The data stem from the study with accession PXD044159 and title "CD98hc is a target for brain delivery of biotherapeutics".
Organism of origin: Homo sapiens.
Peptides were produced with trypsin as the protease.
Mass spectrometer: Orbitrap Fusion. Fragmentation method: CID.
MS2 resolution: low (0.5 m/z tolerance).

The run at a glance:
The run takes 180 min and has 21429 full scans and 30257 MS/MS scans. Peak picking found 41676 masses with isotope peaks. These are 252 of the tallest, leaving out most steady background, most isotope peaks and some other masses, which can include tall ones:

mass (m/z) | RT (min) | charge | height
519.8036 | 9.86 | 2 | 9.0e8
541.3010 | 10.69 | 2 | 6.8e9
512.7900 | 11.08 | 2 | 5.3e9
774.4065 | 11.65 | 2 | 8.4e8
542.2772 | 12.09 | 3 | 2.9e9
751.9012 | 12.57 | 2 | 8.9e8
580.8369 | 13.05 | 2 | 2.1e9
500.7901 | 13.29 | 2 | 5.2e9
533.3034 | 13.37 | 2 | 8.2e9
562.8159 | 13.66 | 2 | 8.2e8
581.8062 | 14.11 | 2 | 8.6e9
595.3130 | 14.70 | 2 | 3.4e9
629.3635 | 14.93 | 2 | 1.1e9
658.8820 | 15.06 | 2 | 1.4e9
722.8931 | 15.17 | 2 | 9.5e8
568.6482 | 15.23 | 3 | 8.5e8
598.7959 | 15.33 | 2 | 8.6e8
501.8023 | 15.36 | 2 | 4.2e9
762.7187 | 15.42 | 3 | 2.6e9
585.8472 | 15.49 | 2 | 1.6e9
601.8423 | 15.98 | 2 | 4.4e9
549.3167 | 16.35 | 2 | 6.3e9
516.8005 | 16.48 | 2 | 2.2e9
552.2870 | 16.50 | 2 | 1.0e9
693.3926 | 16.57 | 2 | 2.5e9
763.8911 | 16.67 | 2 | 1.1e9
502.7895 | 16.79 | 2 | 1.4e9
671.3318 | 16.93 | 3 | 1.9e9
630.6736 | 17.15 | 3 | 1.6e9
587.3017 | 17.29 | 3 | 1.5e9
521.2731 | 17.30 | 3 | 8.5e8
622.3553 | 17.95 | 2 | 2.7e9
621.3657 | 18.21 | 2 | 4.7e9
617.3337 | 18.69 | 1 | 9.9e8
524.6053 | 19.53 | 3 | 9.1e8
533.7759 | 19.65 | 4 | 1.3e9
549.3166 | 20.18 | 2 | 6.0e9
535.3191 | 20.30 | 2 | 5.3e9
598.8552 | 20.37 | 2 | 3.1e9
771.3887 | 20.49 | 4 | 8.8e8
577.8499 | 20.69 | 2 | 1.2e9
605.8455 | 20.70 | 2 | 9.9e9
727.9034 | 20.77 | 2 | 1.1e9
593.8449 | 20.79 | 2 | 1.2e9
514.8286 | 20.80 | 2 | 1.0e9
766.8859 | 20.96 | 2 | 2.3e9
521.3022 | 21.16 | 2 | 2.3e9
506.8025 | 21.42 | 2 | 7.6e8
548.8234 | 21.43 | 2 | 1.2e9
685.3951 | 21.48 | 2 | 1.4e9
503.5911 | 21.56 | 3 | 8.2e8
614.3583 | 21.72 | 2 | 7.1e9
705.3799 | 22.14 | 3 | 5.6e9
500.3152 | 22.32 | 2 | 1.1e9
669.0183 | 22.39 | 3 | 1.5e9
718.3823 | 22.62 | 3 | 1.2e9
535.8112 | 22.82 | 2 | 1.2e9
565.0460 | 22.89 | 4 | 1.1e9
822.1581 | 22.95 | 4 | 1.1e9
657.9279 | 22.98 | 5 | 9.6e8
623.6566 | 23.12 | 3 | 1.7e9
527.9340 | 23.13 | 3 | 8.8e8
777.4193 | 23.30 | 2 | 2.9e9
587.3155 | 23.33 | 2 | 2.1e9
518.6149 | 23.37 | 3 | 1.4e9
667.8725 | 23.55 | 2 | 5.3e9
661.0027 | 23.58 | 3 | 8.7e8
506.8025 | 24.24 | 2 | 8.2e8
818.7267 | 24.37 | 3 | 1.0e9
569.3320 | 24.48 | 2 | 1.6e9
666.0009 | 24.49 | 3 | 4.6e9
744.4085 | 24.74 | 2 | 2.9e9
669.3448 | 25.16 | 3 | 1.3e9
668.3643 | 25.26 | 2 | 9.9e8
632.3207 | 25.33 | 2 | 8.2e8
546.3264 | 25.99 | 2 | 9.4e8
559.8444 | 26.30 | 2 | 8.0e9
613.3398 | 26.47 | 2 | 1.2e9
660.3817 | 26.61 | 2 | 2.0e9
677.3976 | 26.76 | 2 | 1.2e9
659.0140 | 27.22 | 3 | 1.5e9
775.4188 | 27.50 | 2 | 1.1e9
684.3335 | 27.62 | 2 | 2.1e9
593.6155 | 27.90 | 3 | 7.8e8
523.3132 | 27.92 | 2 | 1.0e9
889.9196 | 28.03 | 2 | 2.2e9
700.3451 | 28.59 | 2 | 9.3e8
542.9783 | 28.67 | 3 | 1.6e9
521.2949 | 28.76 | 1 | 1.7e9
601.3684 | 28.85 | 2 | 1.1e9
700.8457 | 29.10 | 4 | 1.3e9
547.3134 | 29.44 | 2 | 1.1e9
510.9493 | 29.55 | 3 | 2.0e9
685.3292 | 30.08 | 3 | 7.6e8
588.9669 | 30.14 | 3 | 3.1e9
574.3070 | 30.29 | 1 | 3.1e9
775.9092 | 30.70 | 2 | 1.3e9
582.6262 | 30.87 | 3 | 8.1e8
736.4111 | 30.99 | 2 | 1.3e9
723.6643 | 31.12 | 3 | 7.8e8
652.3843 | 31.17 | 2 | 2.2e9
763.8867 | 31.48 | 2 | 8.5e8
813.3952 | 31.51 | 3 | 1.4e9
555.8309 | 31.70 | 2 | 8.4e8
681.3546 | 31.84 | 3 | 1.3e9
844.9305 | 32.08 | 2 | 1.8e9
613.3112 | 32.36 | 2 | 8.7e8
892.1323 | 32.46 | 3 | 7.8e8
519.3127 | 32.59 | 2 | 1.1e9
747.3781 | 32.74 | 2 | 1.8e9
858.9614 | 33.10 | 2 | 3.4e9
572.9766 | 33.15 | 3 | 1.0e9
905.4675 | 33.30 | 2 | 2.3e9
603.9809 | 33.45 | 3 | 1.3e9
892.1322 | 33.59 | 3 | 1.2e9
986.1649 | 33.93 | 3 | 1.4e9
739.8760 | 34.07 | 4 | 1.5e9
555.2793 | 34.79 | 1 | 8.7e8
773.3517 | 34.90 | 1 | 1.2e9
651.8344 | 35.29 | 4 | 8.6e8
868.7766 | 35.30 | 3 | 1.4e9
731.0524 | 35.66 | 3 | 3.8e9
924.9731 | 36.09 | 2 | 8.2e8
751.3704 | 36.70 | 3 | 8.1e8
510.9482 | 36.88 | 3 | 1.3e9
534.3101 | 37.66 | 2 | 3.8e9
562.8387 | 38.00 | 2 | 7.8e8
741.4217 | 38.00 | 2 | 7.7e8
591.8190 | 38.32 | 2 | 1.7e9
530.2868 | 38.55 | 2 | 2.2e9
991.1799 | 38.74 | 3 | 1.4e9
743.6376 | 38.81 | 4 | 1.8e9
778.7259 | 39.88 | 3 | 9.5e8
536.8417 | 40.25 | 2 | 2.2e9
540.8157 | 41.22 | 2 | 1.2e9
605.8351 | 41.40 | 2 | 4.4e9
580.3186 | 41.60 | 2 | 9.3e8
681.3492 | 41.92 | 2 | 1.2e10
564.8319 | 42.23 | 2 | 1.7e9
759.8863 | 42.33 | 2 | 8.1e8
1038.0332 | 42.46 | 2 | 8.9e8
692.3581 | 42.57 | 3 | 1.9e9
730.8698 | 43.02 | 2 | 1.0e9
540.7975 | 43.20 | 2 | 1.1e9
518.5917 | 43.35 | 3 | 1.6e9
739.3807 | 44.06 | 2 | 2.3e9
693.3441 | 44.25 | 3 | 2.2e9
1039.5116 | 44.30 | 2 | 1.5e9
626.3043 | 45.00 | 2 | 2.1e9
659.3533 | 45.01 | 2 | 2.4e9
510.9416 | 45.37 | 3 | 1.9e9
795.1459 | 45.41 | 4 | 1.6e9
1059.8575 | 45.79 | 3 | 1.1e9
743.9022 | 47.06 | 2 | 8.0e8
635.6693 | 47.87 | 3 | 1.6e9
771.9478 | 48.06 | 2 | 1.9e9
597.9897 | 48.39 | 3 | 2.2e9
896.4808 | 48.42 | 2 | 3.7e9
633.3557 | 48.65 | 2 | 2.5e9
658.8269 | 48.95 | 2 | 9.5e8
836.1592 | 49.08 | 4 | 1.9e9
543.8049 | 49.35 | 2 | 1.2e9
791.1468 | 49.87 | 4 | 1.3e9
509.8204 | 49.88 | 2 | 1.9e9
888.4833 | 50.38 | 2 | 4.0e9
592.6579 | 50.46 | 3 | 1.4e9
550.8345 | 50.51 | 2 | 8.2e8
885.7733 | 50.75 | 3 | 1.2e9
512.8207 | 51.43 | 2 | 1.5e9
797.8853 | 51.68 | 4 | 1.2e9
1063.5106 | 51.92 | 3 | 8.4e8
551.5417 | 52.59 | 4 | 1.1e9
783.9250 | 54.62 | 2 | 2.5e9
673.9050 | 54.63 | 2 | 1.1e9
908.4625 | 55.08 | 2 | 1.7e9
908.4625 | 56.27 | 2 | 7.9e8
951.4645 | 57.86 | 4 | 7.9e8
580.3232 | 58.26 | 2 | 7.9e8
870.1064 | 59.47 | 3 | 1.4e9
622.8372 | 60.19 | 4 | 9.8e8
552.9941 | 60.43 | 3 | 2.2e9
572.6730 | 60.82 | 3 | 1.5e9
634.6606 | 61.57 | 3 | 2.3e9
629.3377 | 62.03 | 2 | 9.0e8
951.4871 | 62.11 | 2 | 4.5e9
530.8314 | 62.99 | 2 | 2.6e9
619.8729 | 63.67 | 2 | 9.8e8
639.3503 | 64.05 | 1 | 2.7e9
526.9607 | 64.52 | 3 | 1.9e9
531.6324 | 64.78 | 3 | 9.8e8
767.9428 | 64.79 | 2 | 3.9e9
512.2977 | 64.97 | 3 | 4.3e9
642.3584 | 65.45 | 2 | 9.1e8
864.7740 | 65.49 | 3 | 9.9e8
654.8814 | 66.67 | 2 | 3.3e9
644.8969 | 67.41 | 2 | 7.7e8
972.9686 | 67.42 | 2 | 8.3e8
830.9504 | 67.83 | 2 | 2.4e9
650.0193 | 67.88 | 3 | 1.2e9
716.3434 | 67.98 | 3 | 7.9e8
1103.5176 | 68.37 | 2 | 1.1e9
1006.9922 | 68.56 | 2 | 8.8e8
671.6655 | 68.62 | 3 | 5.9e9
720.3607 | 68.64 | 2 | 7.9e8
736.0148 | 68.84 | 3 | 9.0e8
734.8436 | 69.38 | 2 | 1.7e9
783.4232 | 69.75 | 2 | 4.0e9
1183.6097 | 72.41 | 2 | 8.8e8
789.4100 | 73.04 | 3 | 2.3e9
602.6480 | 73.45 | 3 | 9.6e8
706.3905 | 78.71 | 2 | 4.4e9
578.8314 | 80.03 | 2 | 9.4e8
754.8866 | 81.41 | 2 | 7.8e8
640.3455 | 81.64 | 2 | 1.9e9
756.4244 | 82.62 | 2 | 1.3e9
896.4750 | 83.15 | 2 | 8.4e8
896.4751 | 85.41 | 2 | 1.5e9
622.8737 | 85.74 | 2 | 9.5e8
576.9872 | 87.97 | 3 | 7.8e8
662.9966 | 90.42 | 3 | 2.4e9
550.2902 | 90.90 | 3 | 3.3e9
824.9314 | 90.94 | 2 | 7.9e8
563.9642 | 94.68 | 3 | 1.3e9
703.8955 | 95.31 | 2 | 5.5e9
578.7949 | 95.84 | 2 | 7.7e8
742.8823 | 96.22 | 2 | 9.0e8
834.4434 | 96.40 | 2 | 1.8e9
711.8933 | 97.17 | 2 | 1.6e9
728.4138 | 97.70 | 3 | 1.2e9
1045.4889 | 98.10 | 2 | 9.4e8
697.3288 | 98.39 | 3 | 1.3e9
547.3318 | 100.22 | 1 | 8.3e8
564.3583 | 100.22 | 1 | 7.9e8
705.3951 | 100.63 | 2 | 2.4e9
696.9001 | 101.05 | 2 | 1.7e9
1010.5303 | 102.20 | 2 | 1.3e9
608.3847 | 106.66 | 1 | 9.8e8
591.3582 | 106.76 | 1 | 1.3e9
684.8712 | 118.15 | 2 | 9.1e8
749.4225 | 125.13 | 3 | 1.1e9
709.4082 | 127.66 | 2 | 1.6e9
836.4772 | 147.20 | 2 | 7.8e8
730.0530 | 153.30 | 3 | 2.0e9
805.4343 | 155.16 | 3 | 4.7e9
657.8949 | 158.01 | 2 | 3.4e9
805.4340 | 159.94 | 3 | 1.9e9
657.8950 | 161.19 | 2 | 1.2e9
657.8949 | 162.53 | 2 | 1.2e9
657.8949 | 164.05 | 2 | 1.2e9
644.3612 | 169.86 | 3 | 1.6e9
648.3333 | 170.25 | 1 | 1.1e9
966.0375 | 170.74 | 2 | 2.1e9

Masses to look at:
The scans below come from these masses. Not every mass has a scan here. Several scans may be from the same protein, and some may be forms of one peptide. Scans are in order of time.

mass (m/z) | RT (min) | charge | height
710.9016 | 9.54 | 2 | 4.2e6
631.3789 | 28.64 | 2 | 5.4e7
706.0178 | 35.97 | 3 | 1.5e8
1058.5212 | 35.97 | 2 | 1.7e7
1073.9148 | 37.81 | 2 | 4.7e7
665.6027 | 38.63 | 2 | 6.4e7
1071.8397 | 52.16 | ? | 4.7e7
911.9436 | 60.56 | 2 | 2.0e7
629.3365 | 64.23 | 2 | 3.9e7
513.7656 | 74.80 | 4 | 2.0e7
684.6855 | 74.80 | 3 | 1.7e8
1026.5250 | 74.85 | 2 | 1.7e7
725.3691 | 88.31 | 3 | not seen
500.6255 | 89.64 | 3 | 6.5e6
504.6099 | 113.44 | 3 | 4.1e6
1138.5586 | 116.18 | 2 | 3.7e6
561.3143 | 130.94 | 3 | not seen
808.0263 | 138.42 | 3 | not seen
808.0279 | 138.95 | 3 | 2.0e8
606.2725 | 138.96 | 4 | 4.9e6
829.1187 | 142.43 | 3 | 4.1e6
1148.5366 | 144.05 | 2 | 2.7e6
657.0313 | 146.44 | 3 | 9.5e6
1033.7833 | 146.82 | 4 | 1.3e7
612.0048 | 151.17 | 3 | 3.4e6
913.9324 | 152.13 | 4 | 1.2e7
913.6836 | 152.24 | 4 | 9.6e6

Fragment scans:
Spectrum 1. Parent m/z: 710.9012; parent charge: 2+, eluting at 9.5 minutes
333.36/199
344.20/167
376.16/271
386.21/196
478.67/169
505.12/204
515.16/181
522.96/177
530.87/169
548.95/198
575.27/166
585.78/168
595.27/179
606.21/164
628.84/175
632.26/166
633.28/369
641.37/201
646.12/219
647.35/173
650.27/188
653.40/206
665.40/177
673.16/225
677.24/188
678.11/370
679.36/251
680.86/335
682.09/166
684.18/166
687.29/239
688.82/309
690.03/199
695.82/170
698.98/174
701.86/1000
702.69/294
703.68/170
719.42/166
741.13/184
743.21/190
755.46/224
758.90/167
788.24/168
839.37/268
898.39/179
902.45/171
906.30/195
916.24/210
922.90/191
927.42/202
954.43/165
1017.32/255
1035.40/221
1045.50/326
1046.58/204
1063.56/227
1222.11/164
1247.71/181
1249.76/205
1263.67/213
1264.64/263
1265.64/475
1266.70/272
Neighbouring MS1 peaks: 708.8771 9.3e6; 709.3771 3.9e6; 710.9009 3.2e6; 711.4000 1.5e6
Peak labels:
ion	m/z
y1	376.16
b1	386.21
y2	505.12
b2	515.16
y3	606.21
a3	650.27
b3	678.11
precursor-H2O²⁺	701.86
y4	743.21
b5-H2O	898.39
y5	906.30
b5	916.24
y6	1035.40
b6	1045.50
b6 isotope	1046.58
Proposed sequence: (+229.16)-REYHTEK(+229.16)
Est. probability: 0.95
Next best: none close

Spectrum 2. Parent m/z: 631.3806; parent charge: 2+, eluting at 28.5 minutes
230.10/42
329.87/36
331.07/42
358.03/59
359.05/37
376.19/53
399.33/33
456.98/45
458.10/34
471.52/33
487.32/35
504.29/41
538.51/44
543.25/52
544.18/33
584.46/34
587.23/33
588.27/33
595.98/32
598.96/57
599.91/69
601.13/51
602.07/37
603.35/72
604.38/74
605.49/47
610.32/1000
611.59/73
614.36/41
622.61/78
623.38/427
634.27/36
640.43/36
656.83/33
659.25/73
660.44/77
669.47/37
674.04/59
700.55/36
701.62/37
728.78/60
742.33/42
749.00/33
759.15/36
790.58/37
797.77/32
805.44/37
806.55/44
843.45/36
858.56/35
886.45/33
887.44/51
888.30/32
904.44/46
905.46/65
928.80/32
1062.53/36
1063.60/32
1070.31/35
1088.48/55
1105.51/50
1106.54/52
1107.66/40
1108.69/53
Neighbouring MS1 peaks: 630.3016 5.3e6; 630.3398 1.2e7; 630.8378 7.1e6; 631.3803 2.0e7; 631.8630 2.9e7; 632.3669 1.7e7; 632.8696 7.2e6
Peak labels:
ion	m/z
y1	376.19
y2	504.29
y3	603.35
b4	659.25
y5	805.44
y6-NH3	887.44
y6-NH3 isotope	888.30
y6	904.44
Proposed sequence: (+229.16)-QVSDVQK(+229.16)
Est. probability: 0.75
Next best: none close

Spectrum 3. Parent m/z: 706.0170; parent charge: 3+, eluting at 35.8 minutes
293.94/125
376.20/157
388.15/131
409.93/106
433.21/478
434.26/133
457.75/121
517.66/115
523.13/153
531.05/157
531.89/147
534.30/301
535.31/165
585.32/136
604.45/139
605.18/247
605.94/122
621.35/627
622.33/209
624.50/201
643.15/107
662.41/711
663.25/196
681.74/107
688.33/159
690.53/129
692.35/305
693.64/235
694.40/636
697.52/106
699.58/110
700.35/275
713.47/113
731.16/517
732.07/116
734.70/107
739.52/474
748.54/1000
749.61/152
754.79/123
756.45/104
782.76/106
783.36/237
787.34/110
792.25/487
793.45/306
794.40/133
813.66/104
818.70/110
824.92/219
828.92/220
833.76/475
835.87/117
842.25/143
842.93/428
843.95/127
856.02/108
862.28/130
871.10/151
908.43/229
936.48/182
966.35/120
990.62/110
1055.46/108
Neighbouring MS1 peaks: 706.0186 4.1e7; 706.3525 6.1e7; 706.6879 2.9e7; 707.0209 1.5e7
Peak labels:
ion	m/z
y1	376.20
y2	433.21
y2 isotope	434.26
b8²⁺	457.75
y3	534.30
y4	621.35
y4 isotope	622.33
b11²⁺	662.41
y5	692.35
b13-H2O²⁺	739.52
b13²⁺	748.54
b14²⁺	792.25
y6	793.45
y6 isotope	794.40
b15²⁺	842.25
b16²⁺	871.10
y7	908.43
y8	1055.46
Proposed sequence: HRHPDEAAFFDTASTGK(+229.16)
Est. probability: 0.99
Next best: none close

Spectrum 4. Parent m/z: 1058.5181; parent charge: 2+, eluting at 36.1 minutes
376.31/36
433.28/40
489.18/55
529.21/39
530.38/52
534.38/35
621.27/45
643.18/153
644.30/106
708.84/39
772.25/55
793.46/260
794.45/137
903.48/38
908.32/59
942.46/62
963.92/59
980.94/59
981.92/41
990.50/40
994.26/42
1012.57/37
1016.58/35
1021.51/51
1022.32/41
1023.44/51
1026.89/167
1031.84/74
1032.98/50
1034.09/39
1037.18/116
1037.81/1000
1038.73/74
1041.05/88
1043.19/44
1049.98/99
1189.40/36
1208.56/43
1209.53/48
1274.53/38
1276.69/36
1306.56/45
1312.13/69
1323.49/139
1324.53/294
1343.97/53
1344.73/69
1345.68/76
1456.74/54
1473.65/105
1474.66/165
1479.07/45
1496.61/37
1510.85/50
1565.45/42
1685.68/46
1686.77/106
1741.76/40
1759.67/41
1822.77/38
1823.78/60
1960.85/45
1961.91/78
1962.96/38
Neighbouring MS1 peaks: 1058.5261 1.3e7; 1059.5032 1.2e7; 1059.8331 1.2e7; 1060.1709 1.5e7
The same neutral mass as scan 3, at another charge and at about the same time. Recurring here: that scan's y1, y2, y3, y4, y6 and y7.
Peak labels:
ion	m/z
y1	376.31
y2	433.28
y3	534.38
y4	621.27
b5	643.18
b6	772.25
y6	793.46
y6 isotope	794.45
y7	908.32
b10	1208.56
b11-NH3	1306.56
b11	1323.49
y11	1344.73
y12-NH3	1456.74
y12	1473.65
b14-NH3	1565.45
y14	1685.68
y15	1822.77
y16-H2O	1960.85
y16-NH3	1961.91
y16-NH3 isotope	1962.96
Proposed sequence: HRHPDEAAFFDTASTGK(+229.16)
Est. probability: 0.99
Next best: none close

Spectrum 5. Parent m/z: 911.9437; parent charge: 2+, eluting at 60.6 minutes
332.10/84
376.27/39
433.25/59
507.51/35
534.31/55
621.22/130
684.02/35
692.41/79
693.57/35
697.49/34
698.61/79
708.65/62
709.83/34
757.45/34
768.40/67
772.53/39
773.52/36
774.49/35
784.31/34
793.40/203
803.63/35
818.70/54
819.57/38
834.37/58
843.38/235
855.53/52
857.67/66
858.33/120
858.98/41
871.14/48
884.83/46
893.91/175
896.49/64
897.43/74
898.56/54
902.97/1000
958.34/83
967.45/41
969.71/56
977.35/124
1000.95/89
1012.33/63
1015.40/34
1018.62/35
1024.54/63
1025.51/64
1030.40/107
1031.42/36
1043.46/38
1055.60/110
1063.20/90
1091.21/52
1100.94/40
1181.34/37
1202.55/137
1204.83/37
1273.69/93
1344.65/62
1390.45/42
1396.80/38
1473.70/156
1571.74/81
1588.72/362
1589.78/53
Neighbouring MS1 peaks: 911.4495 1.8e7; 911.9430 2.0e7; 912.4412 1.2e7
Compared with scan 4, this peptide measures about 293.15 Da lighter. The peaks in common include scan 4's y1, y2, y3, y6, y11 and y12. Shifted by that mass: scan 4's b11 to 1030.40 (b9 here).
Peak labels:
ion	m/z
b3-H2O	332.10
y1	376.27
y2	433.25
y3	534.31
b6	621.22
y5	692.41
y5 isotope	693.57
b7	768.40
y6	793.40
y14²⁺	843.38
b8-H2O	897.43
b8-H2O isotope	898.56
precursor-H2O²⁺	902.97
b9-H2O	1012.33
b9	1030.40
b9 isotope	1031.42
y8	1055.60
y9	1202.55
y10	1273.69
y11	1344.65
b13	1390.45
y12	1473.70
y13-NH3	1571.74
y13	1588.72
y13 isotope	1589.78
Proposed sequence: HPDEAAFFDTASTGK(+229.16)
Est. probability: 0.99
Next best: none close

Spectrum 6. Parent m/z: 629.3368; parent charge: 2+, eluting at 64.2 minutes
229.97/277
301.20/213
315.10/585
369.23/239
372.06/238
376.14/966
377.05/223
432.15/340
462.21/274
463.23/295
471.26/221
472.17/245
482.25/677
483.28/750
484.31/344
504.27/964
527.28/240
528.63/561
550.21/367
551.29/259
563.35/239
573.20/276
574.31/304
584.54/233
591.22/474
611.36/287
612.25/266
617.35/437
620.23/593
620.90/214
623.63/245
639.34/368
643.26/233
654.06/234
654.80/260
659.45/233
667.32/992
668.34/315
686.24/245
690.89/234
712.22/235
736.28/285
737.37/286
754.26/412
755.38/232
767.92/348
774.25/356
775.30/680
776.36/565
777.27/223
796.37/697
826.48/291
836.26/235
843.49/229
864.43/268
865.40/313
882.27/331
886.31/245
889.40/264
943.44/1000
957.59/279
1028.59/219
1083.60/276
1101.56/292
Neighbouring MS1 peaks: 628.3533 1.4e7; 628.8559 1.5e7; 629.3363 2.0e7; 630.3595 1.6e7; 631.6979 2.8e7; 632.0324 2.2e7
Peak labels:
ion	m/z
b3	315.10
y1	376.14
y1 isotope	377.05
b4	462.21
y5²⁺	472.17
y2	504.27
b5-H2O	573.20
b5	591.22
precursor-H2O²⁺	620.23
y3	667.32
y3 isotope	668.34
b6-H2O	736.28
b6	754.26
b6 isotope	755.38
y4	796.37
b7	882.27
y5	943.44
Proposed sequence: NSLFEYQK(+229.16)
Est. probability: 0.99
Next best: none close

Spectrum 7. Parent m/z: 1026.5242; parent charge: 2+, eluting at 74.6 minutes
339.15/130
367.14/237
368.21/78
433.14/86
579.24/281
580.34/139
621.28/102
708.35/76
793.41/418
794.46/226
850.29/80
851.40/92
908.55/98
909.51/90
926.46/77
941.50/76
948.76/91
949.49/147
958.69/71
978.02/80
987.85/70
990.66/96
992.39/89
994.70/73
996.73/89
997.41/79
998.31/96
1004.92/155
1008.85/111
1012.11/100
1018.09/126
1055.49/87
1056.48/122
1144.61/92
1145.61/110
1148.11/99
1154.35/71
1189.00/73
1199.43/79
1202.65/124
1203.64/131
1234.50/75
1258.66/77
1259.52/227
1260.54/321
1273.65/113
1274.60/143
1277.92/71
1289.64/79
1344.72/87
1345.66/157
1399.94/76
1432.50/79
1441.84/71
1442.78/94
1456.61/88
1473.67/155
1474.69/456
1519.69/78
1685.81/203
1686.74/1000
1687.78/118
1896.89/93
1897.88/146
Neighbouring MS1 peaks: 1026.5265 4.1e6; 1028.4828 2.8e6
Against scan 5, the neutral mass is about 229.16 Da heavier. The peaks in common include that scan's y2, y6, y8, y9, y10, y11 and y12. Moved by the same mass: scan 5's b6 to 850.29, b7 to 997.41, b9 to 1259.52.
Peak labels:
ion	m/z
a1	339.15
b1	367.14
b1 isotope	368.21
y2	433.14
b3	579.24
b3 isotope	580.34
y4	621.28
b4	708.35
y6	793.41
y6 isotope	794.46
b6	850.29
y7	908.55
b7	997.41
y8	1055.49
b8	1144.61
y9	1202.65
b9	1259.52
y10	1273.65
y11	1344.72
y12-NH3	1456.61
y12	1473.67
y14	1685.81
Proposed sequence: (+229.16)-HPDEAAFFDTASTGK(+229.16)
Est. probability: 0.99
Next best: none close

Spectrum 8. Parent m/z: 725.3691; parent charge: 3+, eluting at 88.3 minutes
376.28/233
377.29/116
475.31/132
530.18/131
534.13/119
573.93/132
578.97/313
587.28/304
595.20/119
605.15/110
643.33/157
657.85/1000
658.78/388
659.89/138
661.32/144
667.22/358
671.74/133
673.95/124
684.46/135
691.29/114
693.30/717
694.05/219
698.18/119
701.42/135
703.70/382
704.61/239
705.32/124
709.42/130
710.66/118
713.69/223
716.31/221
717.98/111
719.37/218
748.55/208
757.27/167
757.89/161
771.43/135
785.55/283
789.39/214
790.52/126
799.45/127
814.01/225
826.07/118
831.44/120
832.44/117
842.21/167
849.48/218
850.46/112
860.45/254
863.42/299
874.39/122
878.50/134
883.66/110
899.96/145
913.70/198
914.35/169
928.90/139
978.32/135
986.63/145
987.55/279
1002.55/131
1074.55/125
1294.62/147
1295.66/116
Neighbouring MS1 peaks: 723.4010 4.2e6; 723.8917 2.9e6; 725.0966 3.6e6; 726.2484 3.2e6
Peak labels:
ion	m/z
y1	376.28
y2	475.31
b5-H2O	530.18
y7²⁺	573.93
b6-H2O	643.33
y9²⁺	657.85
b6	661.32
y10²⁺	693.30
y11²⁺	757.27
b7-H2O	771.43
b7	789.39
b7 isotope	790.52
y12²⁺	814.01
y5-H2O	831.44
y5 or y13²⁺	849.48
b8	860.45
b16²⁺	899.96
y14²⁺	914.35
y6	986.63
y15²⁺	987.55
Proposed sequence: TVFEALQAPAC(+57.02)HENMVK(+229.16)
Est. probability: 0.99
Next best: none close

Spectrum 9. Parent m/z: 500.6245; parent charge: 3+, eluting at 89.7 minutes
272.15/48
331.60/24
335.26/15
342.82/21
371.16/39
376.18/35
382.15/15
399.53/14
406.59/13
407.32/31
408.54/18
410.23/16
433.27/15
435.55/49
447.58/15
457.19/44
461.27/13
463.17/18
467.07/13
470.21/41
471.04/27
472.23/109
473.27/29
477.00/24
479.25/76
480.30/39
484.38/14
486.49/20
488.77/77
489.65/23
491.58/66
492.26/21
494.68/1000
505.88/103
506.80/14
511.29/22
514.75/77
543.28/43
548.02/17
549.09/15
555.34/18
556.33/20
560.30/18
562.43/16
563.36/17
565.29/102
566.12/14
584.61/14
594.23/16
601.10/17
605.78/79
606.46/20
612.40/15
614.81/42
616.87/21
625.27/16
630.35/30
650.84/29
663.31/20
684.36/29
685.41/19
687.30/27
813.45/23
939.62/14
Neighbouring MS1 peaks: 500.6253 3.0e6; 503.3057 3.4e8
Peak labels:
ion	m/z
y2	272.15
y3	371.16
y4	472.23
b7²⁺	479.25
precursor-H2O³⁺	494.68
b8-H2O²⁺	505.88
b8²⁺	514.75
y5	543.28
b9²⁺	565.29
b10²⁺	614.81
y6	630.35
b11²⁺	663.31
b4	684.36
y7	687.30
b5	813.45
Proposed sequence: (+229.16)-VLLEEGSATVPR
Est. probability: 0.99
Next best: none close

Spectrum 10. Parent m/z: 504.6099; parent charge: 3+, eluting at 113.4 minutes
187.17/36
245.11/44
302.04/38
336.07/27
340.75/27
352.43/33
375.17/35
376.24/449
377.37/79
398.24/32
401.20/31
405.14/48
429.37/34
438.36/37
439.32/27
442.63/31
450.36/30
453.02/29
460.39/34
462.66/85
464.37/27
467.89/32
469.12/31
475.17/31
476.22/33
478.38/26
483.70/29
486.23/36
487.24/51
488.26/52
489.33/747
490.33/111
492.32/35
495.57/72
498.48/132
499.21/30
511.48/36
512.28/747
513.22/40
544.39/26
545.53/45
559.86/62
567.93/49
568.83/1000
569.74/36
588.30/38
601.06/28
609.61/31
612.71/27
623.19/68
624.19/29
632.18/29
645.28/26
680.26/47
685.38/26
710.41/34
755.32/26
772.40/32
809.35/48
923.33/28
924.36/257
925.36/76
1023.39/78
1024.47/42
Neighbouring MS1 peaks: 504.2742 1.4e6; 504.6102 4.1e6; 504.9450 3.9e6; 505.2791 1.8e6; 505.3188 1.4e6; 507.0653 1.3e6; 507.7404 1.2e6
Peak labels:
ion	m/z
y1	376.24
y1 isotope	377.37
b5²⁺	405.14
b6²⁺	462.66
b2	476.22
y2	489.33
y2 isotope	490.33
precursor-H2O³⁺	498.48
b7²⁺	512.28
b8²⁺	568.83
y3	588.30
b3	623.19
b3 isotope	624.19
b4	680.26
b5	809.35
b6	924.36
b6 isotope	925.36
b7	1023.39
b7 isotope	1024.47
Proposed sequence: (+229.16)-DMFGEDVLK(+229.16)
Est. probability: 0.99
Next best: none close

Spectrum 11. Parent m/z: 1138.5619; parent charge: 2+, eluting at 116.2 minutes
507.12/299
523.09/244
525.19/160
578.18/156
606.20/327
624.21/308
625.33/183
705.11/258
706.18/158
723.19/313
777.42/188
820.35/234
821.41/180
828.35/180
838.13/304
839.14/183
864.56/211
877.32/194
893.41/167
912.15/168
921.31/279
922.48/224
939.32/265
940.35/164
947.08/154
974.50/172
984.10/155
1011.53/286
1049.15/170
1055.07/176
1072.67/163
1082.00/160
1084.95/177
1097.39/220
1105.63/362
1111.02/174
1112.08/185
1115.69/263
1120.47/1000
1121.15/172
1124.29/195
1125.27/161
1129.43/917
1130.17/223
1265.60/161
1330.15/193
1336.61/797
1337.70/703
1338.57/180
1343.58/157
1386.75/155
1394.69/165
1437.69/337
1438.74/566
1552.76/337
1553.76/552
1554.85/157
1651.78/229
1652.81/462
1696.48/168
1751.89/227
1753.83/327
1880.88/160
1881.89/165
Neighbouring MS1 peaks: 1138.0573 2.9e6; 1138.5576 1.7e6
Peak labels:
ion	m/z
y5	777.42
y6	864.56
b8	940.35
y7	1011.53
precursor-H2O²⁺	1129.43
b11	1265.60
y10	1336.61
y10 isotope	1337.70
y11	1437.69
y12	1552.76
y13	1651.78
Proposed sequence: C(+57.02)HVEVVDTPDIFSSQVSK(+229.16)
Est. probability: 0.65
Next best: none close

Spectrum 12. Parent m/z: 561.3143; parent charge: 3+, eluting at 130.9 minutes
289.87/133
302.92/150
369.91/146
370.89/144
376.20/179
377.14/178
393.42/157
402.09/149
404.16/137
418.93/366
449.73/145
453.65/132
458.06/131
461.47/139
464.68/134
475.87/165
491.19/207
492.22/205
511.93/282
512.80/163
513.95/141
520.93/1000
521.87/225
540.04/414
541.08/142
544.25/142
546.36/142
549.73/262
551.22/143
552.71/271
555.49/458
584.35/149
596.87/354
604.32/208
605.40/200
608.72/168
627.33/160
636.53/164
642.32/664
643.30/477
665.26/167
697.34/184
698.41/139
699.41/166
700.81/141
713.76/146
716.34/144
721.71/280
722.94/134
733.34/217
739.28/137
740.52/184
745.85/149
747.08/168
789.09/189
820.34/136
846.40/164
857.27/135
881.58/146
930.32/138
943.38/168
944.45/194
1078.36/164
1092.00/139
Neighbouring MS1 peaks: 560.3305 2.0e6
Peak labels:
ion	m/z
y3	377.14
b6²⁺	418.93
y4	491.19
y9²⁺	520.93
b8²⁺	540.04
precursor-H2O³⁺	555.49
y5	604.32
b4	642.32
y6	733.34
y7	846.40
y8	943.38
Proposed sequence: (+229.16)-ALLDPPLELNSDR
Est. probability: 0.99
Next best: none close

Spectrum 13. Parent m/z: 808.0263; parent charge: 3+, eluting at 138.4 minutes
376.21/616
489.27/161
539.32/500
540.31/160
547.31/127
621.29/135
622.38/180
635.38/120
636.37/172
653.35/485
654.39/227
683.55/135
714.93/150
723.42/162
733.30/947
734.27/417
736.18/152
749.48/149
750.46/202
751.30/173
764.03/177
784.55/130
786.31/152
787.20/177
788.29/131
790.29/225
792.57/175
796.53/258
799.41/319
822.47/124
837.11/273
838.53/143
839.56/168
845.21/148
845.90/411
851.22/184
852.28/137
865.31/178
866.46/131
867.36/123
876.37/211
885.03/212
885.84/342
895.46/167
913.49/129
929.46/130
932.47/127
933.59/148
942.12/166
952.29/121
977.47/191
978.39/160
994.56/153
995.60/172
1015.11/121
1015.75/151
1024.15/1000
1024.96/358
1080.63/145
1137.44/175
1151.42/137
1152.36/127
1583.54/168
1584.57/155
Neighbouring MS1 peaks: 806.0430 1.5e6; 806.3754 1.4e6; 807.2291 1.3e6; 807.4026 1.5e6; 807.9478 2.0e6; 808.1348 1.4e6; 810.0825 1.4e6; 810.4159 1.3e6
Peak labels:
ion	m/z
y1	376.21
y2	539.32
y2 isotope	540.31
b3	547.31
y3-H2O	635.38
y3-NH3	636.37
y3	653.35
y3 isotope	654.39
y9²⁺	723.42
b4	733.30
b4 isotope	734.27
b11²⁺	792.57
y4	839.56
y11²⁺	845.21
b12-H2O²⁺	876.37
b12²⁺	885.84
b6	977.47
b14-H2O²⁺	1015.11
b14²⁺	1024.15
b7	1137.44
b11	1583.54
b11 isotope	1584.57
Proposed sequence: (+229.16)-DSDWPFC(+57.02)SDEDWNYK(+229.16)
Est. probability: 0.99
Next best: none close

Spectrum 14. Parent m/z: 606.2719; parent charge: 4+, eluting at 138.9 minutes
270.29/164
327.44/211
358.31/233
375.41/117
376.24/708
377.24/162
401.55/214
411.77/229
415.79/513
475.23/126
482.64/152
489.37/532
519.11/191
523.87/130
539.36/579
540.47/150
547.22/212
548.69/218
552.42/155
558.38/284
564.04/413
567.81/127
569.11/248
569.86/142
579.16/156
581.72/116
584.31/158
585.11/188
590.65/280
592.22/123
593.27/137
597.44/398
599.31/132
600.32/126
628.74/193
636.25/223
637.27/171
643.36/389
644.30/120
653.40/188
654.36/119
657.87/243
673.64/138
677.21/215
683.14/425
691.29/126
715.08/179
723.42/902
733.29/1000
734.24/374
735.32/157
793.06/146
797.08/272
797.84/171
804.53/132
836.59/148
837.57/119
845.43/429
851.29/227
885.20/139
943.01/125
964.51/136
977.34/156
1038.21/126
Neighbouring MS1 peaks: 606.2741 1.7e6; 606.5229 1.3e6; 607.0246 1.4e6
Same neutral mass as scan 13, in a different charge state and at about the same time. Recurring here: scan 13's b3, b4, b6, y1, y2, y3, y9²⁺ and y11²⁺.
Peak labels:
ion	m/z
y2²⁺	270.29
y1	376.24
y1 isotope	377.24
b5²⁺	415.79
b6²⁺	489.37
y2	539.36
y2 isotope	540.47
b3	547.22
y8²⁺	643.36
y3	653.40
y9²⁺	723.42
b4	733.29
b4 isotope	734.24
y10²⁺	797.08
y11²⁺	845.43
b6	977.34
Proposed sequence: (+229.16)-DSDWPFC(+57.02)SDEDWNYK(+229.16)
Est. probability: 0.99
Next best: none close

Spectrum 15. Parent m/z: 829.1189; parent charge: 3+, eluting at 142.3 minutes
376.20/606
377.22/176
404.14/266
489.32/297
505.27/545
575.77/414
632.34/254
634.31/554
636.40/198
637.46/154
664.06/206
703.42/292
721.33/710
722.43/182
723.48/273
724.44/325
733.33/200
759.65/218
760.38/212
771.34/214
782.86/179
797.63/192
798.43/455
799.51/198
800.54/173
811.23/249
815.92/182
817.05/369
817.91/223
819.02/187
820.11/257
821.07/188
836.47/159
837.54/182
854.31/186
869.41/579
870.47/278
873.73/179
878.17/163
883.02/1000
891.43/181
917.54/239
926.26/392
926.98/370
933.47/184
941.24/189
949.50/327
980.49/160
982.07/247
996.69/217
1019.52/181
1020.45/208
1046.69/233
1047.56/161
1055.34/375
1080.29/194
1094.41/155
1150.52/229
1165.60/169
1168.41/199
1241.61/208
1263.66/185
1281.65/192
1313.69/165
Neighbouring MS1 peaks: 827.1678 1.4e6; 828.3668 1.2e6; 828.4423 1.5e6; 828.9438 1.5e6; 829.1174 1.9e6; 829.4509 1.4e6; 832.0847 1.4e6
Peak labels:
ion	m/z
y1	376.20
y1 isotope	377.22
b2	404.14
y2	505.27
b10²⁺	575.77
b11²⁺	632.34
y3	634.31
y4	721.33
y4 isotope	722.43
b13-H2O²⁺	724.44
b13²⁺	733.33
b6	798.43
b6 isotope	799.51
b7	869.41
b7 isotope	870.47
b16²⁺	883.02
b17-H2O²⁺	917.54
b17²⁺	926.26
y6	949.50
b18-H2O²⁺	982.07
y7	1020.45
b19-H2O²⁺	1046.69
b19²⁺	1055.34
b11	1263.66
Proposed sequence: (+229.16)-SSPPSIAPLALDSADLSEEK(+229.16)
Est. probability: 0.99
Next best: none close

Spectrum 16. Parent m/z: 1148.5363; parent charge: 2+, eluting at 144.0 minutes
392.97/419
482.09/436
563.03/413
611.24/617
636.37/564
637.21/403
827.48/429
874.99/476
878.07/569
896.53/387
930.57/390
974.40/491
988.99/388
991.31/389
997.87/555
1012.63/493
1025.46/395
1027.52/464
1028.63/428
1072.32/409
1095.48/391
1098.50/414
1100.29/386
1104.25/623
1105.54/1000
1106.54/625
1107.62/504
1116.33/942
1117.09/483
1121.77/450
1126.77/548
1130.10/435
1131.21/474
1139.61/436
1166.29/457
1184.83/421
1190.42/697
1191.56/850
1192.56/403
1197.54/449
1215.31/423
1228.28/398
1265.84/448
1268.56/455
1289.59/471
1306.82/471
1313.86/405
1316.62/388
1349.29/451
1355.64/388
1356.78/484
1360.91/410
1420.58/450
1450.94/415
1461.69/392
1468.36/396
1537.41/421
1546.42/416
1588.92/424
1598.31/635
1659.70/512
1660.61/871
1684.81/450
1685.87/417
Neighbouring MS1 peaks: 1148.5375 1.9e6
Peak labels:
ion	m/z
y3	482.09
y4	611.24
y6	827.48
y8	1027.52
precursor-H2O²⁺	1139.61
y9	1190.42
b9	1356.78
y12	1546.42
y13	1659.70
Proposed sequence: (+229.16)-YQ(+0.98)DLQLDYSLTDEFC(+57.02)R
Est. probability: 0.60
Next best: (+229.16)-YQDLQ(+0.98)LDYSLTDEFC(+57.02)R [0.25]; (+229.16)-YQDLQLDYSLTDEFC(+57.02)R via the M+1 peak [0.10]

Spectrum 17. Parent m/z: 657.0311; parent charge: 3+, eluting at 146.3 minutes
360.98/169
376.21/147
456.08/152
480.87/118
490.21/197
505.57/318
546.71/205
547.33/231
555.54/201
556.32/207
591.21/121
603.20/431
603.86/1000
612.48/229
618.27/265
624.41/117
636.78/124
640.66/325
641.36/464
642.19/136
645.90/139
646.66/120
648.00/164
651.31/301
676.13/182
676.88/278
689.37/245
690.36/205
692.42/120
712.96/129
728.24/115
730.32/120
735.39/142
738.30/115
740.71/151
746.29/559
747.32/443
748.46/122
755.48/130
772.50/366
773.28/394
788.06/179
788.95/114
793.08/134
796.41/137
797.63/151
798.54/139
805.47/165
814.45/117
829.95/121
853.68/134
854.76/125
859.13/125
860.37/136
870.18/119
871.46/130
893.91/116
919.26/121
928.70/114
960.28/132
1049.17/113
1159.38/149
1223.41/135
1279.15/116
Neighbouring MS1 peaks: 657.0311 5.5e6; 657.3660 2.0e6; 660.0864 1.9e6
Peak labels:
ion	m/z
y9²⁺	480.87
y4	490.21
b8²⁺	556.32
b9²⁺	612.48
y5	618.27
b10²⁺	641.36
b11²⁺	676.88
y6	689.37
b12²⁺	740.71
y7	746.29
Proposed sequence: (+229.16)-IPEVELVTLGAQEEGR
Est. probability: 0.99
Next best: none close

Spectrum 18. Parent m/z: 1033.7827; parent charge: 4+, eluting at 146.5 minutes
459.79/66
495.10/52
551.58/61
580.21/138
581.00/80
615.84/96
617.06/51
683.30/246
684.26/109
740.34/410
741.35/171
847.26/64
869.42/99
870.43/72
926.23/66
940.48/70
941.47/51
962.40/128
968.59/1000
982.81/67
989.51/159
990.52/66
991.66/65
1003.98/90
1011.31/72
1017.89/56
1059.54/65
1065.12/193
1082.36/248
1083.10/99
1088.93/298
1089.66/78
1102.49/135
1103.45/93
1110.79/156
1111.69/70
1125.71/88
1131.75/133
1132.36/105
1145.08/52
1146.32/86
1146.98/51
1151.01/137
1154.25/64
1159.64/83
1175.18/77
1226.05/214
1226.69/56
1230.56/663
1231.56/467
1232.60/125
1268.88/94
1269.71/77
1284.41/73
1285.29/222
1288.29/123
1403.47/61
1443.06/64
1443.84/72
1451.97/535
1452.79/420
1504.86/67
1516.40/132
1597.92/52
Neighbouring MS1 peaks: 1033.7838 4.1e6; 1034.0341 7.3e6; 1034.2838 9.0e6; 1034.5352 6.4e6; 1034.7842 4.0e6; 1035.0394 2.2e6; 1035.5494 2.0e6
Peak labels:
ion	m/z
b9²⁺	580.21
b10²⁺	615.84
y7	683.30
y7 isotope	684.26
y8	740.34
y8 isotope	741.35
b5	847.26
y9	869.42
y10	940.48
y10 isotope	941.47
y27³⁺	968.59
b7	989.51
b7 isotope	990.52
b8	1102.49
b8 isotope	1103.45
b9	1159.64
b10	1230.56
b10 isotope	1231.56
y23²⁺	1268.88
y26²⁺	1403.47
y27²⁺	1451.97
b25²⁺	1504.86
Proposed sequence: (+229.16)-EEETEAAIGAPPTATEGPETK(+229.16)PVLMALAEGPGAEGPR
Est. probability: 0.90
Next best: none close

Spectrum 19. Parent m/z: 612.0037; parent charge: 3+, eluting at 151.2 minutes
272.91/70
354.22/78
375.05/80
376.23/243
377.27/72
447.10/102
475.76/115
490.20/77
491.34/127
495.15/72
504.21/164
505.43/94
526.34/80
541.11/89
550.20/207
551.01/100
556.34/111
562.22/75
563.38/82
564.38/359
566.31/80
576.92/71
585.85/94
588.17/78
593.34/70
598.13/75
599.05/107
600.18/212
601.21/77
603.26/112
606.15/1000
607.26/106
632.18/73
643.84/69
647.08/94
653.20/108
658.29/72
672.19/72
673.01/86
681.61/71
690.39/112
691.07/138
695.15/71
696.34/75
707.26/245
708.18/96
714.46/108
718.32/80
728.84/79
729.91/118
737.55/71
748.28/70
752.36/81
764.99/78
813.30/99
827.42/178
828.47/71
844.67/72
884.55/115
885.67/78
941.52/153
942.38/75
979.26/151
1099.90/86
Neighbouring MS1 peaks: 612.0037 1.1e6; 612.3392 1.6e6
Peak labels:
ion	m/z
y4²⁺	354.22
y1	376.23
y1 isotope	377.27
y6²⁺	475.76
y2	491.34
y7²⁺	504.21
b8²⁺	564.38
y4-NH3	690.39
b4-H2O	696.34
y4	707.26
y4 isotope	708.18
b4	714.46
b5	827.42
b5 isotope	828.47
b6	884.55
b6 isotope	885.67
b7	941.52
b7 isotope	942.38
Proposed sequence: (+229.16)-ELELLGGWTDDK(+229.16)
Est. probability: 0.99
Next best: none close

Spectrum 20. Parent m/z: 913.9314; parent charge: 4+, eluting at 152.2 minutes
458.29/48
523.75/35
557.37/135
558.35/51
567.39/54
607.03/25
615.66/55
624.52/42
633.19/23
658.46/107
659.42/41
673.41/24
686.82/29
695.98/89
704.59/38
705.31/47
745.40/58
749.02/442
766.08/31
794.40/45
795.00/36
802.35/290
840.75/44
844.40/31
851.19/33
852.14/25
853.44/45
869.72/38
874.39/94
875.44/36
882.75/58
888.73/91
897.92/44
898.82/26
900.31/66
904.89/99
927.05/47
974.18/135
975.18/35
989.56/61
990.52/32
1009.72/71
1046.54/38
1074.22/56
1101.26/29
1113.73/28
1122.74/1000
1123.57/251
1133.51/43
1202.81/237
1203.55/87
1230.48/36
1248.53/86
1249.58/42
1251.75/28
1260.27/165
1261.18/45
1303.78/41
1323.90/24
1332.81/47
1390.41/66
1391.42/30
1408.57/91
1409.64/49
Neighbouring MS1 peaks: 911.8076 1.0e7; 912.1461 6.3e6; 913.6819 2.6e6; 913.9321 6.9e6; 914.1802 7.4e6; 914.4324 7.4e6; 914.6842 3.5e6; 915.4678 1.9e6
Peak labels:
ion	m/z
b2	458.29
b3	557.37
b3 isotope	558.35
b4	658.46
b4 isotope	659.42
b5	745.40
b6	874.39
b6 isotope	875.44
y7	900.31
b7	989.56
b7 isotope	990.52
b8	1046.54
b9	1133.51
b10	1248.53
b10 isotope	1249.58
b11	1408.57
b11 isotope	1409.64
Proposed sequence: (+229.16)-EVVTSEDGSDC(+57.02)PEAMDLGTLSGIGTLDGFRHR via the M+2 peak
Est. probability: 0.90
Next best: none close

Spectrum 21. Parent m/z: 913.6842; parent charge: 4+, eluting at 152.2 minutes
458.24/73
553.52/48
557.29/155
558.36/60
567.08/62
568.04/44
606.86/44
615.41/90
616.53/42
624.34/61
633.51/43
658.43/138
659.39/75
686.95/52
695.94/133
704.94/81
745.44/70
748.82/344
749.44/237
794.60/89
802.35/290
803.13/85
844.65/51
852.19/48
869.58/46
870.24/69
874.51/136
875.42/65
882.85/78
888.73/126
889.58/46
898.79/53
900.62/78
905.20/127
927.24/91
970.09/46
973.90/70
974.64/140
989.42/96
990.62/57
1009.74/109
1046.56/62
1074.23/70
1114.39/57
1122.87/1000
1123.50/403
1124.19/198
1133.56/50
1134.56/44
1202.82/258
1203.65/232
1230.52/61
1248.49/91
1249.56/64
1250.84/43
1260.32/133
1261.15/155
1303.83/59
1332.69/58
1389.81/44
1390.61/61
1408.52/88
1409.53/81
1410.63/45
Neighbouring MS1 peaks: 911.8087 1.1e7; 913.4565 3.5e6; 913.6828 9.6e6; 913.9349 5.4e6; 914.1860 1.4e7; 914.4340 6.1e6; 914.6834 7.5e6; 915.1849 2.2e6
Peak labels: no ion series assigned
Proposed sequence: unidentified

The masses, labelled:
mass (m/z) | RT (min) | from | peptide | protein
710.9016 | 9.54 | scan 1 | (+229.16)-REYHTEK(+229.16) | FGA
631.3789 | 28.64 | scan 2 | (+229.16)-QVSDVQK(+229.16) (uncertain) | TRIM28, if the peptide is right
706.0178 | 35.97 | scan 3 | HRHPDEAAFFDTASTGK(+229.16) | FGA
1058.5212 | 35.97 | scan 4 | HRHPDEAAFFDTASTGK(+229.16) | FGA
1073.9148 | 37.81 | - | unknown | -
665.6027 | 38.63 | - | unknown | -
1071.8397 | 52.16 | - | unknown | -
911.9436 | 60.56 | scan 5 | HPDEAAFFDTASTGK(+229.16) | FGA
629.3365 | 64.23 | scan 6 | NSLFEYQK(+229.16) | FGA
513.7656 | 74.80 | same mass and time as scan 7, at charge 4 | (+229.16)-HPDEAAFFDTASTGK(+229.16) | FGA
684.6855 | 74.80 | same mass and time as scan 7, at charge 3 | (+229.16)-HPDEAAFFDTASTGK(+229.16) | FGA
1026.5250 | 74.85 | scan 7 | (+229.16)-HPDEAAFFDTASTGK(+229.16) | FGA
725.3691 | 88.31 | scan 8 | TVFEALQAPAC(+57.02)HENMVK(+229.16) | AP2A1
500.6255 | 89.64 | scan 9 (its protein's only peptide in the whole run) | (+229.16)-VLLEEGSATVPR | MX2 (rests on one peptide)
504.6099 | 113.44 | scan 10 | (+229.16)-DMFGEDVLK(+229.16) | GIMAP1
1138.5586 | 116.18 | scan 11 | C(+57.02)HVEVVDTPDIFSSQVSK(+229.16) (uncertain) | GIMAP1, if the peptide is right
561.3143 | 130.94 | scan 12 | (+229.16)-ALLDPPLELNSDR | SH3BP4
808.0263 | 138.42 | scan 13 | (+229.16)-DSDWPFC(+57.02)SDEDWNYK(+229.16) | FGA
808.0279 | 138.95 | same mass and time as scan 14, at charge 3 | (+229.16)-DSDWPFC(+57.02)SDEDWNYK(+229.16) | FGA
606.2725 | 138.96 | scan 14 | (+229.16)-DSDWPFC(+57.02)SDEDWNYK(+229.16) | FGA
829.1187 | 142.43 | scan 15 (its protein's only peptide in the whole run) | (+229.16)-SSPPSIAPLALDSADLSEEK(+229.16) | EIF2D (rests on one peptide)
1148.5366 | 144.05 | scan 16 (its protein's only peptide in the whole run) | (+229.16)-YQ(+0.98)DLQLDYSLTDEFC(+57.02)R (modification uncertain) | DOCK9 (or a close relative) (rests on one peptide)
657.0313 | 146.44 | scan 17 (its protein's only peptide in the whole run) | (+229.16)-IPEVELVTLGAQEEGR | PRX (rests on one peptide)
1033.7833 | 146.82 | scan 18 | (+229.16)-EEETEAAIGAPPTATEGPETK(+229.16)PVLMALAEGPGAEGPR | TRIM28
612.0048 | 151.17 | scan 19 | (+229.16)-ELELLGGWTDDK(+229.16) | SH3BP4
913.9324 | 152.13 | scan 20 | (+229.16)-EVVTSEDGSDC(+57.02)PEAMDLGTLSGIGTLDGFRHR via the M+2 peak | FGA
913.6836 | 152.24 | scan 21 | unknown | -

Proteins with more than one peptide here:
- Scans 1, 3, 4, 5, 6, 7, 13, 14 and 20: 6 peptides of Fibrinogen alpha chain (FGA, P02671). These scans cover residues 49-63, 90-97, 426-432 and 481-527 of its 866 residues.
- Scans 12 and 19: 2 peptides of SH3 domain-binding protein 4 (SH3BP4, Q9P0V3). These scans cover residues 138-149 and 358-370 of its 963 residues.